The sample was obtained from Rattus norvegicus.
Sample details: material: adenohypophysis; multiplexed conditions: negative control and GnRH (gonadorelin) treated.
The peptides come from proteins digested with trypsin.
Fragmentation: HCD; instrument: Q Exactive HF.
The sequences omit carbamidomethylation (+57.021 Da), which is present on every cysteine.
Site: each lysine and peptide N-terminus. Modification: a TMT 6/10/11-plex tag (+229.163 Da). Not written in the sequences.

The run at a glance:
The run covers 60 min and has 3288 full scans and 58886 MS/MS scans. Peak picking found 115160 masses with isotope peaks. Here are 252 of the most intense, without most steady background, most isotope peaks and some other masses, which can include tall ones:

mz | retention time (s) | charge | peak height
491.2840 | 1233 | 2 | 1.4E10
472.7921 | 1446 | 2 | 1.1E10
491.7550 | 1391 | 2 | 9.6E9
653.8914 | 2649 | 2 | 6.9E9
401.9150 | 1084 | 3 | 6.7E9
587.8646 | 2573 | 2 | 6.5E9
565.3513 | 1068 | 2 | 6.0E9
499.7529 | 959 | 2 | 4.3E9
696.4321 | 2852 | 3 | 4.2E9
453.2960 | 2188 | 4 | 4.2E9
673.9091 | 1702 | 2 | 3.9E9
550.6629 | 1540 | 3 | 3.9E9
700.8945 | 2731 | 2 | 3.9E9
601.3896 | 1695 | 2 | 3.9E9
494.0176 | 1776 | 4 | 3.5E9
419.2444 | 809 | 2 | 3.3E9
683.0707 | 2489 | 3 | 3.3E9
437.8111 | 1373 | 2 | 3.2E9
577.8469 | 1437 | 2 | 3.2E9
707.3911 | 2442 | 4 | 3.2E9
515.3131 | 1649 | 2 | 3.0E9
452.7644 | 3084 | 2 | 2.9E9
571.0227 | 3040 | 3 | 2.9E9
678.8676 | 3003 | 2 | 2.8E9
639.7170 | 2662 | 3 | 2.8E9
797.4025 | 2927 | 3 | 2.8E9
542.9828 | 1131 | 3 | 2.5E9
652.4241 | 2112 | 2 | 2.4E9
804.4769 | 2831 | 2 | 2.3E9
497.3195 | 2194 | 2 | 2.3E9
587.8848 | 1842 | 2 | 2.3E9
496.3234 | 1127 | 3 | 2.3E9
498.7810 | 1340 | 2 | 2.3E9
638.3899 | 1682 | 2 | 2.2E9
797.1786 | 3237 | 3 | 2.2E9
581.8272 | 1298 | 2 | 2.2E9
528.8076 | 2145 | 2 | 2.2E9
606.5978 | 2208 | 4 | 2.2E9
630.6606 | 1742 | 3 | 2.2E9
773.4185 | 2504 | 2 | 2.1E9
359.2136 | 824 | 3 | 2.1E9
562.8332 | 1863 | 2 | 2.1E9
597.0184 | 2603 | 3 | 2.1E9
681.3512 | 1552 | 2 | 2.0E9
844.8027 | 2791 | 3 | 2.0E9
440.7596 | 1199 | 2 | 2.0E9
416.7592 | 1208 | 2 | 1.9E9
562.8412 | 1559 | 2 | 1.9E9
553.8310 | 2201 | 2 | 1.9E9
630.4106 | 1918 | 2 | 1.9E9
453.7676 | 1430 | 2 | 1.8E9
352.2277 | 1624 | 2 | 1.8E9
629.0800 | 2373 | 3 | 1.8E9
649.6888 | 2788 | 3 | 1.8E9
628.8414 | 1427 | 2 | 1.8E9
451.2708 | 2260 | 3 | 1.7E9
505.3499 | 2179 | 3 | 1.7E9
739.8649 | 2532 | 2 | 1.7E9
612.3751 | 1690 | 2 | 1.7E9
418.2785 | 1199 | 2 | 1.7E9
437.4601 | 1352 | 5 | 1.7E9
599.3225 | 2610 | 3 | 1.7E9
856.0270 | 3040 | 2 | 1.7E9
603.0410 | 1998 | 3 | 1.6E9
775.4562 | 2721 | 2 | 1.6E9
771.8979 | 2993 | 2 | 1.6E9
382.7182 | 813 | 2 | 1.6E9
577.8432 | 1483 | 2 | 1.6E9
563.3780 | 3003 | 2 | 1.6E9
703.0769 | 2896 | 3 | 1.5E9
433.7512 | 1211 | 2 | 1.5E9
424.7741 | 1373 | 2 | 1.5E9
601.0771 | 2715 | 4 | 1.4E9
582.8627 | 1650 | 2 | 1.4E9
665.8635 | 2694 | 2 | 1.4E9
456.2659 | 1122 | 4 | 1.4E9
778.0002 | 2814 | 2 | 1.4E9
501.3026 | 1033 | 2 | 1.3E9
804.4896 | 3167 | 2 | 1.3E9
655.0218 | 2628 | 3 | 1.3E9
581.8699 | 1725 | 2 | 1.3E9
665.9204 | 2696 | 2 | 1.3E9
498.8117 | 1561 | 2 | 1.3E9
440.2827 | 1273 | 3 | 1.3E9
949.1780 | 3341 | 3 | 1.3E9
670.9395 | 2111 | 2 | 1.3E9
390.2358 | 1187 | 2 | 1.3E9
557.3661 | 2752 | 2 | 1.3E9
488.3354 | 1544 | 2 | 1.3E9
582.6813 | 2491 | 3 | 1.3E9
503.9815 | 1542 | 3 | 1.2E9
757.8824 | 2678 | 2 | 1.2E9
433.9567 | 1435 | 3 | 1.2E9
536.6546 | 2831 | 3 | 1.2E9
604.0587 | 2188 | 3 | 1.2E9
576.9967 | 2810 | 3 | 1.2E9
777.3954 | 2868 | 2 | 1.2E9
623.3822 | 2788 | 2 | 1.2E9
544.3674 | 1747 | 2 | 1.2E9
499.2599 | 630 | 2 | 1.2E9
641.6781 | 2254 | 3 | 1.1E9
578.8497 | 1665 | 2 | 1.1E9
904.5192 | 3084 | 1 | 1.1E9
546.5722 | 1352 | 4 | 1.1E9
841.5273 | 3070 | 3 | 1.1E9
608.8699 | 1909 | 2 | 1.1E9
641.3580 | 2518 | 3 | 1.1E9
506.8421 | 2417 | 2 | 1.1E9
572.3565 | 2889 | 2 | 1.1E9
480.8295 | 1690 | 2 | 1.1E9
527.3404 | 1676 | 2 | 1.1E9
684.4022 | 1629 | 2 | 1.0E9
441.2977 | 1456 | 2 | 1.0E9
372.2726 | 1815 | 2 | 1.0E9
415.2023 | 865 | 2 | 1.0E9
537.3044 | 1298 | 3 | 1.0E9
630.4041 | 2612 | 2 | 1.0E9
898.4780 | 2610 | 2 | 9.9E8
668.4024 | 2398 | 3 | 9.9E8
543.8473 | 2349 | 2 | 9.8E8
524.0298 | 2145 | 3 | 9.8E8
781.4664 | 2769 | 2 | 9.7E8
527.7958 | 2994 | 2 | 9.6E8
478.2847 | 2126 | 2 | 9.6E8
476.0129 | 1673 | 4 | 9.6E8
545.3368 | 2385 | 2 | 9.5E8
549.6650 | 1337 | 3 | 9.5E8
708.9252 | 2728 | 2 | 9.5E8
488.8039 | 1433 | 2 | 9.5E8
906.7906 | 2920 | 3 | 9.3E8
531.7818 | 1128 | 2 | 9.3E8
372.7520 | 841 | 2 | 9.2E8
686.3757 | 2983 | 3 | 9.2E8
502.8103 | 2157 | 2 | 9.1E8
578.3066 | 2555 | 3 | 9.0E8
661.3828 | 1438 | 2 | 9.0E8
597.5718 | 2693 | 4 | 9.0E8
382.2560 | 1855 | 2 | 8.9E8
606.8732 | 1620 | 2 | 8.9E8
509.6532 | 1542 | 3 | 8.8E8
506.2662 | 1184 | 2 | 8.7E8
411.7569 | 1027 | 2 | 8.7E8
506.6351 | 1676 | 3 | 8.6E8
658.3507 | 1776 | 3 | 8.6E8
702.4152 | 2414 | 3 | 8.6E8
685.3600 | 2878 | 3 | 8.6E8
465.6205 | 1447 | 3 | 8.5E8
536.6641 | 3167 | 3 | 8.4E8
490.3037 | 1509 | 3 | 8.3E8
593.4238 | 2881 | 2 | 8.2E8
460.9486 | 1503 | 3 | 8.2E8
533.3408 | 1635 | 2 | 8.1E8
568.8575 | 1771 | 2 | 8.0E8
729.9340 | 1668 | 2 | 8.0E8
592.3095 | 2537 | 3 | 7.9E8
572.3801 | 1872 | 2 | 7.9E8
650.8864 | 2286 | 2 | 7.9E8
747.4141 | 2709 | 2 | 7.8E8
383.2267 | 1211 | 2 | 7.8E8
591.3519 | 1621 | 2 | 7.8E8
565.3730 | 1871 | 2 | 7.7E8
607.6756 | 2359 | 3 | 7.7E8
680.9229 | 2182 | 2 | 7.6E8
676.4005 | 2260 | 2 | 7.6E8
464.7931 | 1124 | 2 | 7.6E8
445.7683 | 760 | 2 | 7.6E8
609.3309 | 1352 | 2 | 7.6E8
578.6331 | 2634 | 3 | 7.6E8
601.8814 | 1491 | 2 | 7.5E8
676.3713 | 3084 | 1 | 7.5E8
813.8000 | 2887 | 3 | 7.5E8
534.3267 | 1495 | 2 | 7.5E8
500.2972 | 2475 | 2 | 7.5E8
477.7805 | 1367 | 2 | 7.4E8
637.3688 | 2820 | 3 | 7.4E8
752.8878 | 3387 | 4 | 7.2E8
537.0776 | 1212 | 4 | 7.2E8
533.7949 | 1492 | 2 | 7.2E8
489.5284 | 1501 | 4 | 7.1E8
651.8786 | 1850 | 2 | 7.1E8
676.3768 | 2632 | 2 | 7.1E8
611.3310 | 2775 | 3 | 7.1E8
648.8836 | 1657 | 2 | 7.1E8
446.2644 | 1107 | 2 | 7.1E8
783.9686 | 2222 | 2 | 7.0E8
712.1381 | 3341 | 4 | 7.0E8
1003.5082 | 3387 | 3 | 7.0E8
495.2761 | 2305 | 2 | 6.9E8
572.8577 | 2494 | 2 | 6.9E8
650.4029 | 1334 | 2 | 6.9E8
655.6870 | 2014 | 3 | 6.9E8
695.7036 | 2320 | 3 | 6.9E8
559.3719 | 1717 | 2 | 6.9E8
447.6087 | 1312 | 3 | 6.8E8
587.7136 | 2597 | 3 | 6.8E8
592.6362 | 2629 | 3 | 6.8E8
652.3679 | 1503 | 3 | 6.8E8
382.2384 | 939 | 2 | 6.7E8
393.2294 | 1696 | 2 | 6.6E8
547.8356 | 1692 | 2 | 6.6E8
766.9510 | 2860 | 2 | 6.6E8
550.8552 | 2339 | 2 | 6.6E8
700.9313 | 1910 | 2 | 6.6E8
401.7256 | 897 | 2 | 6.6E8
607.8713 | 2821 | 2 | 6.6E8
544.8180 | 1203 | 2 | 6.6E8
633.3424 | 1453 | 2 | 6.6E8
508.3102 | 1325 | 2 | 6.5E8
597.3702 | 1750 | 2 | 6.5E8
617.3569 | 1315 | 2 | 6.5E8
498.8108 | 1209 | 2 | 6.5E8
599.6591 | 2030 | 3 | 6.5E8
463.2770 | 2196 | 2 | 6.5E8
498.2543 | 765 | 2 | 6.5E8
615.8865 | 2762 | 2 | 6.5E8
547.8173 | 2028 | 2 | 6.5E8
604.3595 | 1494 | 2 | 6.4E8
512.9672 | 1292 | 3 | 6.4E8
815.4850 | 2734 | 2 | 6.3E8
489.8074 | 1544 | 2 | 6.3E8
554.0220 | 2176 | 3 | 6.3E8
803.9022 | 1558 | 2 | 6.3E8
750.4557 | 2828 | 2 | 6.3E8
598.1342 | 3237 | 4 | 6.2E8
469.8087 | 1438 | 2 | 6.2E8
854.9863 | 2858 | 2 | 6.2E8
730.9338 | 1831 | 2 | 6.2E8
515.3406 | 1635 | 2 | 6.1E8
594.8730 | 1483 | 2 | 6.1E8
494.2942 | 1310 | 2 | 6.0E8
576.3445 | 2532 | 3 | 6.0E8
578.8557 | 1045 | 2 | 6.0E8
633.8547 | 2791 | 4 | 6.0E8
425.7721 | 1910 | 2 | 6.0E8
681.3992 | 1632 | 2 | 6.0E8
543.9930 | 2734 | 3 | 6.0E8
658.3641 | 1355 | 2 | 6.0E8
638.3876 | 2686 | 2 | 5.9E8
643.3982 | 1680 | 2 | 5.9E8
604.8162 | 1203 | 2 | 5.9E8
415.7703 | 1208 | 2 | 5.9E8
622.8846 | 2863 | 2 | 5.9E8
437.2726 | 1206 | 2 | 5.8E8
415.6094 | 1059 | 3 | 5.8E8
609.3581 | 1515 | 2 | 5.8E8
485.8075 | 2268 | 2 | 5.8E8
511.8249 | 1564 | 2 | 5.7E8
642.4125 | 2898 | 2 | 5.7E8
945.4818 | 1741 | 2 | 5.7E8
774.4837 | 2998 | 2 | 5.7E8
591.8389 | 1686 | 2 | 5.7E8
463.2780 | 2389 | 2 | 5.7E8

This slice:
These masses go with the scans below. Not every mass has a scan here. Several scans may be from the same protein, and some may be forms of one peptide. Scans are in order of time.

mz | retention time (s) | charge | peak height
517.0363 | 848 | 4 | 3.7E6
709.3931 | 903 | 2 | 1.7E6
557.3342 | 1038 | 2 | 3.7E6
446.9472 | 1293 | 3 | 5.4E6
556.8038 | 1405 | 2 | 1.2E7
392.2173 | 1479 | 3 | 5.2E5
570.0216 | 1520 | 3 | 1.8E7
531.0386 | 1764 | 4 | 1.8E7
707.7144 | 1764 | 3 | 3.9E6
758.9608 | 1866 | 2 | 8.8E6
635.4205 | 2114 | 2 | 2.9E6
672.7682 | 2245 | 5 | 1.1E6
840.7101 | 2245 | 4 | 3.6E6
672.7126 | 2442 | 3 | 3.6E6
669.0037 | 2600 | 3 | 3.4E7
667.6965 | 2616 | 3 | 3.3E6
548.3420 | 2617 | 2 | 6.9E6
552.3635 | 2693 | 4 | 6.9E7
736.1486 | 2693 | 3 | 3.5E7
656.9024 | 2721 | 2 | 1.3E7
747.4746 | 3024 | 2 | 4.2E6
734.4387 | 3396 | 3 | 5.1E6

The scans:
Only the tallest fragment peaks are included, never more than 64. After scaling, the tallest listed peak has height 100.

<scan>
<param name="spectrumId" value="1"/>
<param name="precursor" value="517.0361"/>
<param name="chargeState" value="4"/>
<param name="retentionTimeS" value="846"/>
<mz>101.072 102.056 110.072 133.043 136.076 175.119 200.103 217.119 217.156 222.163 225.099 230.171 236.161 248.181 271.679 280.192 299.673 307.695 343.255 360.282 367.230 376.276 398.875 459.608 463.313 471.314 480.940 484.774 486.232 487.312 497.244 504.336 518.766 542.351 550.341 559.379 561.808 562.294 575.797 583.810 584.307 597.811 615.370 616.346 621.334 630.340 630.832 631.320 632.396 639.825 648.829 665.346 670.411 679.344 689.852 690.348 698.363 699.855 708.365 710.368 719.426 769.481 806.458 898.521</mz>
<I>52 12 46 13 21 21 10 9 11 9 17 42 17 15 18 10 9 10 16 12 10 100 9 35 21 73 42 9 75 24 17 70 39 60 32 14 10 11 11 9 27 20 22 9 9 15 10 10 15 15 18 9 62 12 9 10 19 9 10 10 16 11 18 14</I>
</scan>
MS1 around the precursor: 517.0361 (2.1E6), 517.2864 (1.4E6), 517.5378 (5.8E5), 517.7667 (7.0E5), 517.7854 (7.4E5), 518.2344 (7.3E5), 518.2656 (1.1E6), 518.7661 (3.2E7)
Marked peaks:
376.276: y1 +K
504.336: y2 +Q
632.396: y3 +Q
719.426: y4 +S
806.458: y5 +S
584.307: y8++ +HSH
648.829: y9++ +E
698.363: y10++ +V
343.255: b1 +L
471.314: b2 +Q
542.351: b3 +A
670.411: b4 +Q
769.481: b5 +V
898.521: b6 +E
561.808: b8++ +HS
630.340: b9++ +H
487.312: y2-NH3
615.370: y3-NH3
575.797: y8-NH3++
639.825: y9-H2O++
689.852: y10-NH3++
621.334: b9-H2O++
665.346: b10-NH3++
708.365: b11-H2O++
200.103: QA internal
225.099: HS internal
101.072: imm(Q)
102.056: imm(E)
110.072: imm(H)
230.171: intact tag
690.348: y10-NH3++ 13C
Leading candidate: LQAQVEHSHSSQQK (99%)
Source protein: Golgin A3 (Golga3, D3ZLD5)

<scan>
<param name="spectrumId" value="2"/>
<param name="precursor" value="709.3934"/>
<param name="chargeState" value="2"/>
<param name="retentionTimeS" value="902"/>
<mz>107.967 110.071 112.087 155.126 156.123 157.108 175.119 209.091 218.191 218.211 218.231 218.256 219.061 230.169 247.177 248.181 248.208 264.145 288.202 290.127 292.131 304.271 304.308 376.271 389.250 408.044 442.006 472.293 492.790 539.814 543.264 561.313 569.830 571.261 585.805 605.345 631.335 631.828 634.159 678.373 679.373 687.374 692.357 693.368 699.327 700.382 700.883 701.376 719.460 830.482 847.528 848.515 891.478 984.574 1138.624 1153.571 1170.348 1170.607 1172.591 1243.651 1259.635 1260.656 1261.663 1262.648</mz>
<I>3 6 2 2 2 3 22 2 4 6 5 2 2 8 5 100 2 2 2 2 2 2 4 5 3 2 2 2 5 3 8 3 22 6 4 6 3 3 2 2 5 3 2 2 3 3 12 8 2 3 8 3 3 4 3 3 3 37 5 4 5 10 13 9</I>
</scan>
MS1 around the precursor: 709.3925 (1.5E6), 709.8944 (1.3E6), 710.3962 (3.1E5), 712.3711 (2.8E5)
Marked peaks: none made
Leading candidate: unidentified

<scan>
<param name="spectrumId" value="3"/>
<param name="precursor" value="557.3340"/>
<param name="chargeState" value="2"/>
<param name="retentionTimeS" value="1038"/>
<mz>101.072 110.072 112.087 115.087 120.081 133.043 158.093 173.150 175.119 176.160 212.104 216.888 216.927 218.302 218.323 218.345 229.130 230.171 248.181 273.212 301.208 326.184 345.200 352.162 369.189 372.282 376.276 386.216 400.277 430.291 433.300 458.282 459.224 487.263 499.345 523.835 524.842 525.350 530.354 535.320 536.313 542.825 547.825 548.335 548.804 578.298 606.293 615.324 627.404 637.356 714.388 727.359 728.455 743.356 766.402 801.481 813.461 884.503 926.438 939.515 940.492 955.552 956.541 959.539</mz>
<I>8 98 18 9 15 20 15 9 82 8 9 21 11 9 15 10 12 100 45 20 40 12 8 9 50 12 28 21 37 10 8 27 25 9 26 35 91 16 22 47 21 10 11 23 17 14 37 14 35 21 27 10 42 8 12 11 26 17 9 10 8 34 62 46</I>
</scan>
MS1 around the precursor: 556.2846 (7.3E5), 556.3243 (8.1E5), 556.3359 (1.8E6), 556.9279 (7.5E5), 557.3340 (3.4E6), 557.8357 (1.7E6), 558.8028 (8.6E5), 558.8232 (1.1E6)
Marked peaks:
175.119: y1 +R
386.216: y4 +PGG
487.263: y5 +T
615.324: y6 +Q
714.388: y7 +V
813.461: y8 +V
301.208: b1 +A
400.277: b2 +V
499.345: b3 +V
627.404: b4 +Q
728.455: b5 +T
158.093: y1-NH3
369.189: y4-NH3
273.212: a1
372.282: a2
212.104: PGG internal
101.072: imm(Q)
112.087: imm(R-NH3)
230.171: intact tag
Leading candidate: AVVQTPGGR (99%)
Source protein: Centrosomal protein 135 (Cep135, D3ZI35)

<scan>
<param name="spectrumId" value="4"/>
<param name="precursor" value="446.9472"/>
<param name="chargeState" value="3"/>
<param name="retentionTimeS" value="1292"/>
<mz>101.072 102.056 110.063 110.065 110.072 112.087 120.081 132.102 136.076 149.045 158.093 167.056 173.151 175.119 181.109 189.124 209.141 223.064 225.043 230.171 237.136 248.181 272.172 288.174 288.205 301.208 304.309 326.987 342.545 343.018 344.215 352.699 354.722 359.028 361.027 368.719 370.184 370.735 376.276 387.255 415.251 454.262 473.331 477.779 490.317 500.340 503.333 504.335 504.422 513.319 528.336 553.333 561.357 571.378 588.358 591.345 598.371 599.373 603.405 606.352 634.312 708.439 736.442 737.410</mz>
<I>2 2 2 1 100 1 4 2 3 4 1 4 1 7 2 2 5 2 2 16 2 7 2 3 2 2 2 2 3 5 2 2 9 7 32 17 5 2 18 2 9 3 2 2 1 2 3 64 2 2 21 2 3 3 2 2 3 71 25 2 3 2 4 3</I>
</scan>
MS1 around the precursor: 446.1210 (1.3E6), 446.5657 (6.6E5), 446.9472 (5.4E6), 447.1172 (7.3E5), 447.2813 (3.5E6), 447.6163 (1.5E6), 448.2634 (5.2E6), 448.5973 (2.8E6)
Marked peaks:
376.276: y1 +K
504.335: y3 +GA
603.405: y4 +V
370.735: y5++ +H
344.215: b1 +N
415.251: b2 +A
528.336: b3 +L
599.373: b4 +A
368.719: b5++ +H
387.255: a2
500.340: a3
571.378: a4
209.141: HV-CO internal
237.136: HV internal
110.072: imm(H)
230.171: intact tag
Leading candidate: NALAHVGAK (99%)
Source protein: LRAT domain containing 2 (Lratd2, D3ZV96)

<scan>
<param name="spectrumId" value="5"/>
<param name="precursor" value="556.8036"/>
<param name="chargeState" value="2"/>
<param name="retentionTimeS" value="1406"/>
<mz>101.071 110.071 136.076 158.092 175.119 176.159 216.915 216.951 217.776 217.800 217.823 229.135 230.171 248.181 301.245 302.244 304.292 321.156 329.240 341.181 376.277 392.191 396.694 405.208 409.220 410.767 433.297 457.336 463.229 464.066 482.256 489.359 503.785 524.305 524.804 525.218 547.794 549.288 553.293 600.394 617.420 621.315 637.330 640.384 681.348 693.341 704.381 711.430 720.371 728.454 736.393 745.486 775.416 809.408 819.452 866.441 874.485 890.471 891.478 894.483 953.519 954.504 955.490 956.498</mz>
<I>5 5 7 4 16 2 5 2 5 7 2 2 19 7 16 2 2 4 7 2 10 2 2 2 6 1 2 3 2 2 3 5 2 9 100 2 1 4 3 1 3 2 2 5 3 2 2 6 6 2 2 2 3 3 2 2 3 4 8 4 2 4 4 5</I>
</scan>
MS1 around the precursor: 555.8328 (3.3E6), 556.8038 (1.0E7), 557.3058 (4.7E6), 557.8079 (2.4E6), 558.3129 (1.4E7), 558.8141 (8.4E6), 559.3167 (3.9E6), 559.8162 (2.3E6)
Marked peaks:
175.119: y1 +R
409.220: y3 +AY
637.330: y5 +VE
329.240: b1 +V
704.381: b4 +M(ox)VE
775.416: b5 +A
158.092: y1-NH3
321.156: y2-NH3
392.191: y3-NH3
720.371: y6-CH4SO
640.384: b4-CH4SO
874.485: b6-CH4SO
301.245: a1
524.804: precursor-CH4SO++
547.794: precursor-H2O++
136.076: imm(Y)
230.171: intact tag
Leading candidate: VM(ox)VEAYR (98%)
Source protein: Golgin A3 (Golga3, D3ZLD5)

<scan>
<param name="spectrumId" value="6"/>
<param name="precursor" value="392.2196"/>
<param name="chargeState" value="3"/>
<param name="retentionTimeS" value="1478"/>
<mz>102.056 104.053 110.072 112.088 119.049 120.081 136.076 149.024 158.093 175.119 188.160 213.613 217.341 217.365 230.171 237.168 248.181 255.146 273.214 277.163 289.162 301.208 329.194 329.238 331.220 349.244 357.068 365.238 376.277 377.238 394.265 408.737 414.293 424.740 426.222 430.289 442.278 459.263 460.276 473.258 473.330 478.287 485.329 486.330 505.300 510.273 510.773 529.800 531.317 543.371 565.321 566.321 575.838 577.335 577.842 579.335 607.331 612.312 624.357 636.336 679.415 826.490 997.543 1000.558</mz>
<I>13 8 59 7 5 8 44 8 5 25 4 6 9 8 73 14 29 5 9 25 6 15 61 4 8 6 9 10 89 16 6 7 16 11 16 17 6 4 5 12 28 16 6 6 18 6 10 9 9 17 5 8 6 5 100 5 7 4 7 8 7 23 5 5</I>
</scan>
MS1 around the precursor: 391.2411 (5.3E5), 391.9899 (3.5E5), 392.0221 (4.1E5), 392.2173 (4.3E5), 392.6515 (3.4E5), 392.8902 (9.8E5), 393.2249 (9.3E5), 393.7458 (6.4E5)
Marked peaks:
175.119: y1 +R
289.162: y2 +N
426.222: y3 +H
213.613: y3++
377.238: b1 +F
505.300: b2 +Q
636.336: b3 +M
158.093: y1-NH3
349.244: a1
104.053: imm(M)
110.072: imm(H)
112.088: imm(R-NH3)
120.081: imm(F)
230.171: intact tag
Leading candidate: FQMLHNR (98%)
Source protein: Centrosomal protein 135 (Cep135, D3ZI35)

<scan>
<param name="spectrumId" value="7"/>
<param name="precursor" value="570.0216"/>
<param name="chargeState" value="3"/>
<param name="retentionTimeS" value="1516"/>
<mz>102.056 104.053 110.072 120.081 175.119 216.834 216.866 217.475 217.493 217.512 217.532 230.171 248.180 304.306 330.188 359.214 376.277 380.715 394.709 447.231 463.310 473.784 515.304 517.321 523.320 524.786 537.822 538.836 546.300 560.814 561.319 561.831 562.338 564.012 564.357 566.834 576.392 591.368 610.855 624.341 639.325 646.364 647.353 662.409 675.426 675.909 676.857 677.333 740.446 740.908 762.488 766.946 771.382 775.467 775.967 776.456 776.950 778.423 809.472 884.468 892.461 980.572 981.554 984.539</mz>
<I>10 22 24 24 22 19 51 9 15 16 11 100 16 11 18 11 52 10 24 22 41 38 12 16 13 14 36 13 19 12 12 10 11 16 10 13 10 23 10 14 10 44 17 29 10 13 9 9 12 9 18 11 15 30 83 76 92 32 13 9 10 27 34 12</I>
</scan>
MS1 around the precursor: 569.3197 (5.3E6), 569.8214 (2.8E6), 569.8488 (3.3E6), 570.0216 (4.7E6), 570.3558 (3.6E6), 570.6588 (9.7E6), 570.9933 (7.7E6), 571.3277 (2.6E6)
Marked peaks:
376.277: y1 +K
576.392: y3 +SL
762.488: y5 +VS
675.426: y8++ +KTE
359.214: b1 +E
473.784: b4++ +KTE
523.320: b5++ +V
566.834: b6++ +S
564.012: precursor-H2O+++
102.056: imm(E)
230.171: intact tag
Leading candidate: EKTEVSSLK (85%)
Source protein: Golgin A3 (Golga3, D3ZLD5)

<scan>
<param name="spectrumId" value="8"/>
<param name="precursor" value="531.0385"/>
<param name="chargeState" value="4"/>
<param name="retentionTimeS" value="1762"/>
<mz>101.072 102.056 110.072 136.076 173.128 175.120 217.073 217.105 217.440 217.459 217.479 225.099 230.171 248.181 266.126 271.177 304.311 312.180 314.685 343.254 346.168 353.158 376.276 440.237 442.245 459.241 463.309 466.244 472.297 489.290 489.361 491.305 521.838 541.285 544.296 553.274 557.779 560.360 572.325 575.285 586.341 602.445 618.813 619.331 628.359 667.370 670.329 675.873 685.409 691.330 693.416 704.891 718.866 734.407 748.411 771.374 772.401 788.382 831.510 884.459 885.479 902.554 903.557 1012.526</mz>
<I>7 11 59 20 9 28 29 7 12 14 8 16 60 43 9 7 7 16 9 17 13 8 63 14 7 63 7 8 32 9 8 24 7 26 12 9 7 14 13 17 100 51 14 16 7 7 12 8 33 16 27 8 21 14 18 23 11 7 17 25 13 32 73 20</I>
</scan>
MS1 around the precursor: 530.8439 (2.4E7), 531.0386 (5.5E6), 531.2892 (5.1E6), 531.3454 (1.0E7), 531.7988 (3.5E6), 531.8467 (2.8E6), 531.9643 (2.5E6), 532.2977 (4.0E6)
Marked peaks:
175.120: y1 +R
312.180: y2 +H
440.237: y3 +Q
541.285: y4 +T
670.329: y5 +E
771.374: y6 +T
884.459: y7 +L
1012.526: y8 +Q
575.285: y9++ +H
618.813: y10++ +S
718.866: y12++ +SL
343.254: b1 +L
472.297: b2 +E
586.341: b3 +N
685.409: b4 +V
675.873: b10++
667.370: b10-NH3++
353.158: SHQ internal
466.244: LSHQ internal
101.072: imm(Q)
102.056: imm(E)
110.072: imm(H)
230.171: intact tag
Leading candidate: LENVSLSHQLTETQHR (99%)
Source protein: Golgin A3 (Golga3, D3ZLD5)
Likely co-fragmented peptide: EANM(ox)PLPGYK/3 at m/z 531.96, with y1 376.276, b3 544.296, b4 691.330, y4 693.416, b5 788.382

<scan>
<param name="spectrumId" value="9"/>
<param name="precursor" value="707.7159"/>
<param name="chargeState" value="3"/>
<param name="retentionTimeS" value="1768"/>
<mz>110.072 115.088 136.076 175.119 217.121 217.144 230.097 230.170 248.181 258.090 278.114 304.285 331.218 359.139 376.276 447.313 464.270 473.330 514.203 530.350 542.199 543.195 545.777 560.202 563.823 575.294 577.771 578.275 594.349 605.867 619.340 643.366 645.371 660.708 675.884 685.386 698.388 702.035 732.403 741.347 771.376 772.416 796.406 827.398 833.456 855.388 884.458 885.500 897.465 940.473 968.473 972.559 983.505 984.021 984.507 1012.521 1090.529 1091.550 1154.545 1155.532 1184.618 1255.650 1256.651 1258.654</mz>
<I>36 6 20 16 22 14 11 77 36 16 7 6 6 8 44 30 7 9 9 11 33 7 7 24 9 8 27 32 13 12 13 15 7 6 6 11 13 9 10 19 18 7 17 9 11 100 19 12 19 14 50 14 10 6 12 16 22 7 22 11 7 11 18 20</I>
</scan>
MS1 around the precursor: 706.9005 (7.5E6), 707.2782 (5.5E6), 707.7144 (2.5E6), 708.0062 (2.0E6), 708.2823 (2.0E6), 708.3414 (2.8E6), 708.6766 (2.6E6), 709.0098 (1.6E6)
The same neutral mass as scan 8, in a different charge state and at about the same time. Recurring here: scan 8's b10++, y1, y6, y7, y8 and y9++.
Marked peaks:
175.119: y1 +R
771.376: y6
884.458: y7 +L
1012.521: y8 +Q
575.294: y9++ +H
972.559: b7
619.340: b9++ +HQ
675.884: b10++ +L
702.035: precursor-NH3+++
110.072: imm(H)
230.170: intact tag
Leading candidate: LENVSLSHQLTETQHR (90%)
Source protein: Golgin A3 (Golga3, D3ZLD5)
Likely co-fragmented peptide: CTSYNIPCTSDM(ox)AK/3 at m/z 708.01, with y1 376.276, y2 447.313, y3 594.349, b4 741.347, y5 796.406, b5 855.388, b6 968.473, y8 1154.545

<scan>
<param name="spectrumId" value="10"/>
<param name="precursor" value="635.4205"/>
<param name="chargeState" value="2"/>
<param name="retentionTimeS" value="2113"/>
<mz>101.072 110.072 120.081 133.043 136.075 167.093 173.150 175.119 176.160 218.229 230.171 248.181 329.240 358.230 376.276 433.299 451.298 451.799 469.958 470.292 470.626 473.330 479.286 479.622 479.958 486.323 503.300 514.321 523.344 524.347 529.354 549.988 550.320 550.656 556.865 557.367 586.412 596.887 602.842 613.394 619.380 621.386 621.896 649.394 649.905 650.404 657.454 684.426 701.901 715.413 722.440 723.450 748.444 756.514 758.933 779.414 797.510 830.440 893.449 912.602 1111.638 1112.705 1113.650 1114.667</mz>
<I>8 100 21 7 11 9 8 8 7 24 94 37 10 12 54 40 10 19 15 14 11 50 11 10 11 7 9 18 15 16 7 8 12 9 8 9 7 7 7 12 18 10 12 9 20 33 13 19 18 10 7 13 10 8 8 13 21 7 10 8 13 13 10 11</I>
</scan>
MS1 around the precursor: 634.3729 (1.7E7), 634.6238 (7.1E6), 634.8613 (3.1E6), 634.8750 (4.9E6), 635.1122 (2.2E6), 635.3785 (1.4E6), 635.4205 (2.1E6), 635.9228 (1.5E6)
Marked peaks:
376.276: y1 +K
473.330: y2 +P
586.412: y3 +L
657.454: y4 +A
756.514: y5 +V
912.602: y7 +GV
358.230: b1 +Q
514.321: b3 +GV
613.394: b4 +V
684.426: b5 +A
797.510: b6 +L
486.323: a3
101.072: imm(Q)
230.171: intact tag
Leading candidate: QGVVALPK (99%)
Source protein: Dymeclin (Dym, B4F766)

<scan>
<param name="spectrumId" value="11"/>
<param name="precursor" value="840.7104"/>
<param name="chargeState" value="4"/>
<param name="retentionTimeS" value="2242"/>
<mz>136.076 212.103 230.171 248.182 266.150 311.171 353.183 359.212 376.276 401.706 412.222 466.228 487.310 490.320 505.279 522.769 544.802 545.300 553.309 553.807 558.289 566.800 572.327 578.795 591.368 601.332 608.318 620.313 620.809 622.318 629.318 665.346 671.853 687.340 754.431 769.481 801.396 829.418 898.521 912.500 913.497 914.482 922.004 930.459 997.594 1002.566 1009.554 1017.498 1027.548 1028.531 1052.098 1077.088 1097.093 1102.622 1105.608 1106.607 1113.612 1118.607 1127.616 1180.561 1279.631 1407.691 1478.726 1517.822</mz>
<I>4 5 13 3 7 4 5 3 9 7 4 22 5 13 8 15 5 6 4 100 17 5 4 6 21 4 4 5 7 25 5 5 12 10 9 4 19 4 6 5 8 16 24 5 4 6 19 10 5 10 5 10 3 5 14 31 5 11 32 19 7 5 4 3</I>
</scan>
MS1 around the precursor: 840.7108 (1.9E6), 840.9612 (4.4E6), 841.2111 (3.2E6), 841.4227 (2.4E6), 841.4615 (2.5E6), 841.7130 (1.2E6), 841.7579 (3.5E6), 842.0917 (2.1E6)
Marked peaks:
376.276: y1 +K
490.320: y2 +N
591.368: y3 +T
754.431: y4 +Y
912.500: y6 +AS
1009.554: y7 +P
505.279: y7++
1106.607: y8 +P
553.807: y8++
1517.822: y12
1002.566: y14++ +EK
1052.098: y15++ +V
1102.622: y16++ +T
359.212: b1 +E
572.327: b3 +VN
801.396: b5 +DN
914.482: b6 +L
1028.531: b7 +N
922.004: b12++
1027.548: b14++ +PN
1077.088: b15++ +V
1127.616: b16++ +T
544.802: y8-H2O++
545.300: y8-NH3++
913.497: b12-NH3++
1118.607: b16-H2O++
212.103: PN internal
266.150: PPA internal
311.171: PNV internal
353.183: PPAS internal
412.222: PNVT internal
487.310: EK internal
136.076: imm(Y)
230.171: intact tag
Leading candidate: EVNDNLNQTVEKPNVTPPASYTNK (99%)
Source protein: Tudor domain-containing protein 7 (Tdrd7, Q9R1R4)

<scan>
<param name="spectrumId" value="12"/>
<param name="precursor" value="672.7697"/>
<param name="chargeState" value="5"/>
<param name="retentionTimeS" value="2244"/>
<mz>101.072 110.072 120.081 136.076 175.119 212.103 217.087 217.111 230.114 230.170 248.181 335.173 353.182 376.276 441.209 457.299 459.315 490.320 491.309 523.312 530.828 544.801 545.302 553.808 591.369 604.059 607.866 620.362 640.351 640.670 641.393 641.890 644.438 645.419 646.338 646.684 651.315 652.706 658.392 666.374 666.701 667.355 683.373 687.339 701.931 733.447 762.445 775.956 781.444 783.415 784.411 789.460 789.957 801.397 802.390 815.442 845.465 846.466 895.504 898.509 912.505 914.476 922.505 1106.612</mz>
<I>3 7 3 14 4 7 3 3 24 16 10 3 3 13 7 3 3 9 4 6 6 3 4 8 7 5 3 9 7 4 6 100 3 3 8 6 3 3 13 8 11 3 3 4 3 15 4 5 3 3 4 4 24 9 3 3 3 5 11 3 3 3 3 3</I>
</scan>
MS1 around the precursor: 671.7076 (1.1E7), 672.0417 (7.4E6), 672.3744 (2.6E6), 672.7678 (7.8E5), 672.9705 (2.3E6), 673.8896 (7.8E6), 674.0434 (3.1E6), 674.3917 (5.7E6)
The same neutral mass as scan 11, at another charge and at about the same time. The peaks in common include that scan's b5, b6, y1, y2, y3, y6, y8 and y8++.
Marked peaks:
376.276: y1 +K
490.320: y2 +N
591.369: y3 +T
912.505: y6 +ASY
1106.612: y8 +PP
553.808: y8++
801.397: b5
914.476: b6 +L
544.801: y8-H2O++
545.302: y8-NH3++
101.072: imm(Q)
136.076: imm(Y)
230.170: intact tag
Leading candidate: EVNDNLNQTVEKPNVTPPASYTNK (90%)
Source protein: Tudor domain-containing protein 7 (Tdrd7, Q9R1R4)

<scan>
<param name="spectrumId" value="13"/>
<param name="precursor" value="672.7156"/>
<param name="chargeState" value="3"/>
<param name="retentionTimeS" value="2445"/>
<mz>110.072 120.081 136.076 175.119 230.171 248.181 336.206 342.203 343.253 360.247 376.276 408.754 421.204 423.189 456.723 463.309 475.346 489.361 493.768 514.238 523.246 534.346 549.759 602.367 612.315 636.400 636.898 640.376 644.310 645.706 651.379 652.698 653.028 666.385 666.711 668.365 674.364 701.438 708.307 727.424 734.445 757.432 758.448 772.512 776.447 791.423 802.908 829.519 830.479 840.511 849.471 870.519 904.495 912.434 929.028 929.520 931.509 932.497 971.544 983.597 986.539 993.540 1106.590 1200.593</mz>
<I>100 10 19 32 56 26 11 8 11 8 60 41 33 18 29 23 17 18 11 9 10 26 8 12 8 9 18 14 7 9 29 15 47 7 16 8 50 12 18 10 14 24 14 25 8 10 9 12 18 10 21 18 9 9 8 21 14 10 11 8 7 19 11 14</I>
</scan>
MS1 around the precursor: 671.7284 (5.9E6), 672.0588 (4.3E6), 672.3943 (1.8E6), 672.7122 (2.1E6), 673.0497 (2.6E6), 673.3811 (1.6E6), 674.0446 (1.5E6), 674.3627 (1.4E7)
Marked peaks:
376.276: y1 +K
463.309: y2 +S
534.346: y3 +A
336.206: y4++ +H
757.432: b5
870.519: b6 +L
983.597: b7 +L
651.379: precursor-CH4SO+++
666.711: precursor-H2O+++
342.203: DLL internal
110.072: imm(H)
230.171: intact tag
Leading candidate: VLEADLLTNM(ox)HASK (85%)
Source protein: Neurotensin/neuromedin N (Nts, A6IGA8)

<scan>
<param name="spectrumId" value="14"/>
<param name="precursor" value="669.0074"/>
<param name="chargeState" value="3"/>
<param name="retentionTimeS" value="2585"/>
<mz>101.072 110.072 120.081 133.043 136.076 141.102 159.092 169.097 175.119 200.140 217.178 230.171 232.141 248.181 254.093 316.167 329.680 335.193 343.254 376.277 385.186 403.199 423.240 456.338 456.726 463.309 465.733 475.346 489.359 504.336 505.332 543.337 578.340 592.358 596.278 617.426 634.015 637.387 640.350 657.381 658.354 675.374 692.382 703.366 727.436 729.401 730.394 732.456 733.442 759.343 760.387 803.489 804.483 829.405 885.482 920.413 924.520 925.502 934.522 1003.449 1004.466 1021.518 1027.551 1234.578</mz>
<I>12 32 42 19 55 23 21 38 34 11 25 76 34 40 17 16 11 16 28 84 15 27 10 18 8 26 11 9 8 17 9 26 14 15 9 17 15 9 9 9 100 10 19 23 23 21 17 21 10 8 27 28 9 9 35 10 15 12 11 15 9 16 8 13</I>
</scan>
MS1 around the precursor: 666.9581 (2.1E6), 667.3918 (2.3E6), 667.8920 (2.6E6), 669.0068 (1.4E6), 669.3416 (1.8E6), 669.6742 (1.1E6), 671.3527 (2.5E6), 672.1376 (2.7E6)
Marked peaks:
175.119: y1 +R
232.141: y2 +G
658.354: y6
329.680: y6++
885.482: y8 +NI
543.337: b3 +EAL
703.366: b4 +C
760.387: b5 +G
920.413: b6 +C
1234.578: b9 +TVN
1003.449: b7-H2O
675.374: a4
133.043: imm(C(cam))
230.171: intact tag
Leading candidate: EALCGCTVNIPTIDGR (99%)
Source protein: DnaJ heat shock protein family (Hsp40) member B5 (Dnajb5, A0A0G2K9H9)

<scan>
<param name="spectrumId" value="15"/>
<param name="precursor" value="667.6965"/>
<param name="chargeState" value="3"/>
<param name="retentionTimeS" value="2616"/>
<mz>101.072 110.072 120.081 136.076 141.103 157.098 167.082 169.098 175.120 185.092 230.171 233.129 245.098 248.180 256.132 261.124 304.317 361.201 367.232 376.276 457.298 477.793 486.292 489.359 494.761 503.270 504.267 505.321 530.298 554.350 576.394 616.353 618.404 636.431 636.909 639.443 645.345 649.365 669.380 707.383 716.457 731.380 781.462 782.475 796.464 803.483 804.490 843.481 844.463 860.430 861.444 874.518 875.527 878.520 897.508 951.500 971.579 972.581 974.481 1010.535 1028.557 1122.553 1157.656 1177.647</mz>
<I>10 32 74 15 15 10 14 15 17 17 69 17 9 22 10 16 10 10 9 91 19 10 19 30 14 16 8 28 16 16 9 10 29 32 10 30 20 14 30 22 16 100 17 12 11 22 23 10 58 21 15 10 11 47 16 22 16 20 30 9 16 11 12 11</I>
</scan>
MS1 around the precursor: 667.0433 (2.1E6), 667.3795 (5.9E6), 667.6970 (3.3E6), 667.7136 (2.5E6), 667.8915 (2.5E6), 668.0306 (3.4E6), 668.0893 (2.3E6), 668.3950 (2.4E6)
Marked peaks:
175.120: y1 +R
707.383: y7
457.298: b2 +QV
843.481: b6
1157.656: b9 +SLN
101.072: imm(Q)
110.072: imm(H)
120.081: imm(F)
230.171: intact tag
Leading candidate: QVSLADSLNHAVGFASR (90%)
Source protein: Exportin-T (Xpot, A0A8I5ZT11)

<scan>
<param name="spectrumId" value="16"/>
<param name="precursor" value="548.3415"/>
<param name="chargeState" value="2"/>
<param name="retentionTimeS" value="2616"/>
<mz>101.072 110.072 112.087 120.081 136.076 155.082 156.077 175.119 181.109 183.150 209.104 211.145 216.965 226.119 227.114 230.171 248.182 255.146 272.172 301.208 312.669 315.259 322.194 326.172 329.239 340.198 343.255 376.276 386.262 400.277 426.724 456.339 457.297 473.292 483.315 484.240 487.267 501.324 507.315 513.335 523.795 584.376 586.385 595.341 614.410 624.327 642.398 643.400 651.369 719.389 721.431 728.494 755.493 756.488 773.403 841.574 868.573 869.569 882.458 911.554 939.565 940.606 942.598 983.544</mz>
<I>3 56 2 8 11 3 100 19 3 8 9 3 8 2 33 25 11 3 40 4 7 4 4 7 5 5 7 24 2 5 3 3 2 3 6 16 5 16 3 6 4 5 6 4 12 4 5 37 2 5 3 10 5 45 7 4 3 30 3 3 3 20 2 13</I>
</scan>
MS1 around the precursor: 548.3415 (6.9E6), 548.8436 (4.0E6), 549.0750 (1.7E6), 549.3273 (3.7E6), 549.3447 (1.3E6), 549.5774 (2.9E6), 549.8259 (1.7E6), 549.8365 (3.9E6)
Marked peaks:
156.077: y1 +H
227.114: y2 +A
340.198: y3 +L
329.239: b1 +V
386.262: b2 +G
473.292: b3 +S
586.385: b4 +L
643.400: b5 +G
756.488: b6 +L
869.569: b7 +L
940.606: b8 +A
209.104: y2-H2O
728.494: a6
841.574: a7
110.072: imm(H)
230.171: intact tag
Leading candidate: VGSLGLLAH (99%)
Source protein: Golgin A3 (Golga3, D3ZLD5)

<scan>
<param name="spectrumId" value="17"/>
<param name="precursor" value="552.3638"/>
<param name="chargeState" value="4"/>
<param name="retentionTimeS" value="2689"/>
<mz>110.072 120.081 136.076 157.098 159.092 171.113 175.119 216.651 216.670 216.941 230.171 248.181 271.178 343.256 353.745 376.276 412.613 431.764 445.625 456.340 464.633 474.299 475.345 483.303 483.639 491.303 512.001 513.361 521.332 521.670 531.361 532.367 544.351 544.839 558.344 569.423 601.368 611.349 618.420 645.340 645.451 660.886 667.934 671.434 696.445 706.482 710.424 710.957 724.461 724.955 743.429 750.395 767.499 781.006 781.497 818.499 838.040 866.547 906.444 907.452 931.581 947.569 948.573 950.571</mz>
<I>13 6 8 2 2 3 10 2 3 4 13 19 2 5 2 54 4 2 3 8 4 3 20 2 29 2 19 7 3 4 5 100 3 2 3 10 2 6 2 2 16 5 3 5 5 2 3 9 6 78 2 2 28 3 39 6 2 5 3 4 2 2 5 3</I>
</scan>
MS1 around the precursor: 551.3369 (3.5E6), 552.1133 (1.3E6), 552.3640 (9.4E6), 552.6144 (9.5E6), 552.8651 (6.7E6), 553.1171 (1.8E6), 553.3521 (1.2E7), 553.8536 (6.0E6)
Marked peaks:
376.276: y1 +K
532.367: y2 +R
645.451: y3 +L
343.256: b1 +I
456.340: b2 +I
724.955: b10++
781.497: b11++ +I
838.040: b12++ +L
230.171: intact tag
Leading candidate: IIPPPGATKDILRK (30%)
Source protein: Methenyltetrahydrofolate synthase domain-containing protein (Mthfsd, A0ABK0LWI4), if the peptide is right
Likely co-fragmented peptide: NTILFLR/2 at m/z 553.35, with y1 175.119, b3 558.344, b4 671.434, b5 818.499, b6 931.581

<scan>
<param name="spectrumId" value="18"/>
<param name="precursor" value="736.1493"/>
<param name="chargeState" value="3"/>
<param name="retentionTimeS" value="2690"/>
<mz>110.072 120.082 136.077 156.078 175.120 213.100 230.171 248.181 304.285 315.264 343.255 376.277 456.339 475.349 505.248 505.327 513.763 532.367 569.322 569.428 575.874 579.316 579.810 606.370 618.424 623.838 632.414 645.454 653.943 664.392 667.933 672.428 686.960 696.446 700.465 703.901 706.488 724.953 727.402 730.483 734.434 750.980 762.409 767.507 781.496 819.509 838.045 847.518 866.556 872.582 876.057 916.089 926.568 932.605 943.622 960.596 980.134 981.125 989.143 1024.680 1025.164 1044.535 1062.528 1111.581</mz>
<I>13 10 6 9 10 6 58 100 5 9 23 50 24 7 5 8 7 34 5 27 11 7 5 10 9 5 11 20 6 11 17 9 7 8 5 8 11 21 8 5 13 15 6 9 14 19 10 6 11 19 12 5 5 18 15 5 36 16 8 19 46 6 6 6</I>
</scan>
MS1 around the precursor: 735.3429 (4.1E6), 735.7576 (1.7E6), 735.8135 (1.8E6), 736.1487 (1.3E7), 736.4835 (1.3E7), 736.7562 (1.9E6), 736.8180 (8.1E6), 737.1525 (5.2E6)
Marked peaks:
376.277: y1 +K
532.367: y2 +R
645.454: y3 +L
730.483: y9++
876.057: y12++ +PPP
932.605: y13++ +I
343.255: b1 +I
456.339: b2 +I
724.953: b10++
781.496: b11++ +I
838.045: b12++ +L
916.089: b13++ +R
315.264: a1
230.171: intact tag
Leading candidate: IIPPPGATKDILRK (75%)
Source protein: Methenyltetrahydrofolate synthase domain-containing protein (Mthfsd, A0ABK0LWI4), if the peptide is right

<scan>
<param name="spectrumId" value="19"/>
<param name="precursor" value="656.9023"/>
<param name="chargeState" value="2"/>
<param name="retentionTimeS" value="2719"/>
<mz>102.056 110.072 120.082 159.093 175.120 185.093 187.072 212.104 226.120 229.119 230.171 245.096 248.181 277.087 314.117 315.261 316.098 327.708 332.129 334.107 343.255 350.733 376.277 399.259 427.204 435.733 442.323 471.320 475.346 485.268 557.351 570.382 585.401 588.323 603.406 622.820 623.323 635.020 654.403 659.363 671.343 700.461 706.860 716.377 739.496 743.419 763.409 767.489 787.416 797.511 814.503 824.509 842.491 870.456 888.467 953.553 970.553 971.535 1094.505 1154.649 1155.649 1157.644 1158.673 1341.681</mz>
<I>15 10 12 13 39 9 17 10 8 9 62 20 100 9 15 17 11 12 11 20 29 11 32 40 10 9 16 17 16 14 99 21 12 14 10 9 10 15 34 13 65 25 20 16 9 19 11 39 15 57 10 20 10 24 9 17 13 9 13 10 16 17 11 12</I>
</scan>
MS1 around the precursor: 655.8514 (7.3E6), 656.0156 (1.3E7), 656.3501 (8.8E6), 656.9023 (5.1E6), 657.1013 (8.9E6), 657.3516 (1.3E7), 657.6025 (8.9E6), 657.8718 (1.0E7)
Marked peaks:
175.120: y1 +R
743.419: y6
842.491: y7 +V
970.553: y8 +Q
343.255: b1 +I
471.320: b2 +Q
570.382: b3 +V
814.503: b5 +PF
315.261: a1
120.082: imm(F)
230.171: intact tag
Leading candidate: IQVPFPVQR (90%)
Source protein: E3 ubiquitin-protein ligase AMFR (Amfr, A0A0G2K437)
Likely co-fragmented peptide: GTEAAGATVVEAVPM(ox)SLPPQVK/4 at m/z 657.37, with y1 376.277, y2 475.346, b4 588.323, y3 603.406, y4 700.461, b6 716.377, b7 787.416, y5 797.511, b8 888.467

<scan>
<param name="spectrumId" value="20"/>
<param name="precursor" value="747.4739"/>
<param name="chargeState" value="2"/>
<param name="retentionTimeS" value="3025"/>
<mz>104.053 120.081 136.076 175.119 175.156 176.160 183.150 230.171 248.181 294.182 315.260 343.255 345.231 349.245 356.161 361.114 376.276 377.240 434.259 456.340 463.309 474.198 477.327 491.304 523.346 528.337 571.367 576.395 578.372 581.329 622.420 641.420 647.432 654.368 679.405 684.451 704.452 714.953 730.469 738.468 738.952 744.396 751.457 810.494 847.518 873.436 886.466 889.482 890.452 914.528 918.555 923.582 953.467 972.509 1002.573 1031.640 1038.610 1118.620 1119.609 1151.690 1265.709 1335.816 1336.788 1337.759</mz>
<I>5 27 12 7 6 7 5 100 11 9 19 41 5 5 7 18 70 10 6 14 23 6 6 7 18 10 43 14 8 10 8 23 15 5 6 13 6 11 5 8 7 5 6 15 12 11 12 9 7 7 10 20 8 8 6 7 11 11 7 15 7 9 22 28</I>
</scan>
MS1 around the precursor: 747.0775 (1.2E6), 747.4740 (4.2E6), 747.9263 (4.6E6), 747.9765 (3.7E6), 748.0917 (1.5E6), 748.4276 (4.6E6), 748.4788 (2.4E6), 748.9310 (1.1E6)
Marked peaks:
376.276: y1 +K
463.309: y2 +S
576.395: y3 +L
647.432: y4 +A
810.494: y5 +Y
923.582: y6 +L
1038.610: y7 +D
1151.690: y8 +L
343.255: b1 +I
456.340: b2 +L
571.367: b3 +D
684.451: b4 +L
847.518: b5 +Y
918.555: b6 +A
1031.640: b7 +L
315.260: a1
738.468: precursor-H2O++
136.076: imm(Y)
230.171: intact tag
Leading candidate: ILDLYALSK (99%)
Source protein: [histone H3]-trimethyl-L-lysine(4) demethylase (Kdm5a, A0A096MJZ8)
Likely co-fragmented peptide: FGFYEVFK/2 at m/z 747.93, with b2 434.259, y2 523.346, b3 581.329, b4 744.396, y4 751.457, b5 873.436, b6 972.509

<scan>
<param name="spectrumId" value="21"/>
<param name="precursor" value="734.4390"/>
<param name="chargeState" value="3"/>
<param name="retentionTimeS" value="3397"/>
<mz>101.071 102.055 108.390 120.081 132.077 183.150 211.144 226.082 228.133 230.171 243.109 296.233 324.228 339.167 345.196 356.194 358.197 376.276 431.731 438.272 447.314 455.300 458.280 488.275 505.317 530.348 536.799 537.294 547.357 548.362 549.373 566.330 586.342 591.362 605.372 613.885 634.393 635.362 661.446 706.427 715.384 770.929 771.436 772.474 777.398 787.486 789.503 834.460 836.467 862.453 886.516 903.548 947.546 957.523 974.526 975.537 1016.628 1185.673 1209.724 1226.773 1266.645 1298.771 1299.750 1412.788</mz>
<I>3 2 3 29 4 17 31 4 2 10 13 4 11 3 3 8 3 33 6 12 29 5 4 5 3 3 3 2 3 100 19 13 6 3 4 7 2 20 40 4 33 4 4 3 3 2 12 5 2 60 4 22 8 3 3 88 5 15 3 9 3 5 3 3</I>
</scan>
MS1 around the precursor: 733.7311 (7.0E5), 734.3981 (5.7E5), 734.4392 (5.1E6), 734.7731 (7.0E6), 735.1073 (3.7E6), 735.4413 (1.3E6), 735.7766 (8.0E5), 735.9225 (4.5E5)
Marked peaks:
376.276: y1 +K
447.314: y2 +A
548.362: y3 +T
661.446: y4 +I
789.503: y5 +Q
903.548: y6 +N
1016.628: y7 +I
1226.773: y9 +PL
613.885: y9++
345.196: b1 +D
458.280: b2 +L
586.342: b3 +Q
715.384: b4 +E
862.453: b5 +F
975.537: b6 +I
1185.673: b8 +PL
530.348: y3-H2O
772.474: y5-NH3
886.516: y6-NH3
605.372: y9-NH3++
957.523: b6-H2O
834.460: a5
947.546: a6
183.150: IP-CO internal
211.144: IP internal
228.133: IN internal
243.109: NQ internal
324.228: IPL internal
356.194: INQ internal
438.272: PLIN internal
566.330: PLINQ internal
101.071: imm(Q)
102.055: imm(E)
120.081: imm(F)
230.171: intact tag
Leading candidate: DLQEFIPLINQITAK (99%)
Source protein: Exportin-T (Xpot, A0A8I5ZT11)

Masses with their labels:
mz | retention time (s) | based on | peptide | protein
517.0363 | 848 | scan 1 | LQAQVEHSHSSQQK | Golga3
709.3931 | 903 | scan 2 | unknown | -
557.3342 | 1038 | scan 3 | AVVQTPGGR | Cep135
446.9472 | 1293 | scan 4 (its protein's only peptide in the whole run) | NALAHVGAK | Lratd2 (rests on one peptide)
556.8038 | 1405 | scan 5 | VM(ox)VEAYR | Golga3
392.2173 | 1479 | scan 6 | FQMLHNR | Cep135
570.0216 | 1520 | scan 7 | EKTEVSSLK | Golga3
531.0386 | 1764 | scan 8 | LENVSLSHQLTETQHR | Golga3
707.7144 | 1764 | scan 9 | LENVSLSHQLTETQHR | Golga3
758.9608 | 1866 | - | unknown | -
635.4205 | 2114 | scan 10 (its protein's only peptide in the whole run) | QGVVALPK | Dym (rests on one peptide)
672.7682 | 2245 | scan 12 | EVNDNLNQTVEKPNVTPPASYTNK | Tdrd7
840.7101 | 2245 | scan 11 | EVNDNLNQTVEKPNVTPPASYTNK | Tdrd7
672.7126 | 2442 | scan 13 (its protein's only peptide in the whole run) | VLEADLLTNM(ox)HASK | Nts (rests on one peptide)
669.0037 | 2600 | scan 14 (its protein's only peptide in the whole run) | EALCGCTVNIPTIDGR | Dnajb5 (rests on one peptide)
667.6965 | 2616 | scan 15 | QVSLADSLNHAVGFASR | Xpot
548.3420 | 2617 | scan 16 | VGSLGLLAH | Golga3
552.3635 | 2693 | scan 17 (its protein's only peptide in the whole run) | IIPPPGATKDILRK (only a guess) | Mthfsd, if the peptide is right (rests on one peptide)
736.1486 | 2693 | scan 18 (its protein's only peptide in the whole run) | IIPPPGATKDILRK (uncertain) | Mthfsd, if the peptide is right (rests on one peptide)
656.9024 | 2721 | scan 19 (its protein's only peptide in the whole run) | IQVPFPVQR | Amfr (rests on one peptide)
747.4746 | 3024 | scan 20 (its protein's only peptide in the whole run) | ILDLYALSK | Kdm5a (rests on one peptide)
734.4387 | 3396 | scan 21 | DLQEFIPLINQITAK | Xpot

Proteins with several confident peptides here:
- Scans 1, 5, 7, 8, 9 and 16: 5 peptides of Golgin A3 (Golga3, D3ZLD5). These scans cover residues 223-231, 445-458, 611-626, 846-852 and 1180-1188 of its 1487 residues.
- Scans 3 and 6: 2 peptides of Centrosomal protein 135 (Cep135, D3ZI35). These scans cover residues 152-160 and 883-889 of its 1155 residues.
- Scans 15 and 21: 2 peptides of Exportin-T (Xpot, A0A8I5ZT11). These scans cover residues 644-660 and 738-752 of its 962 residues.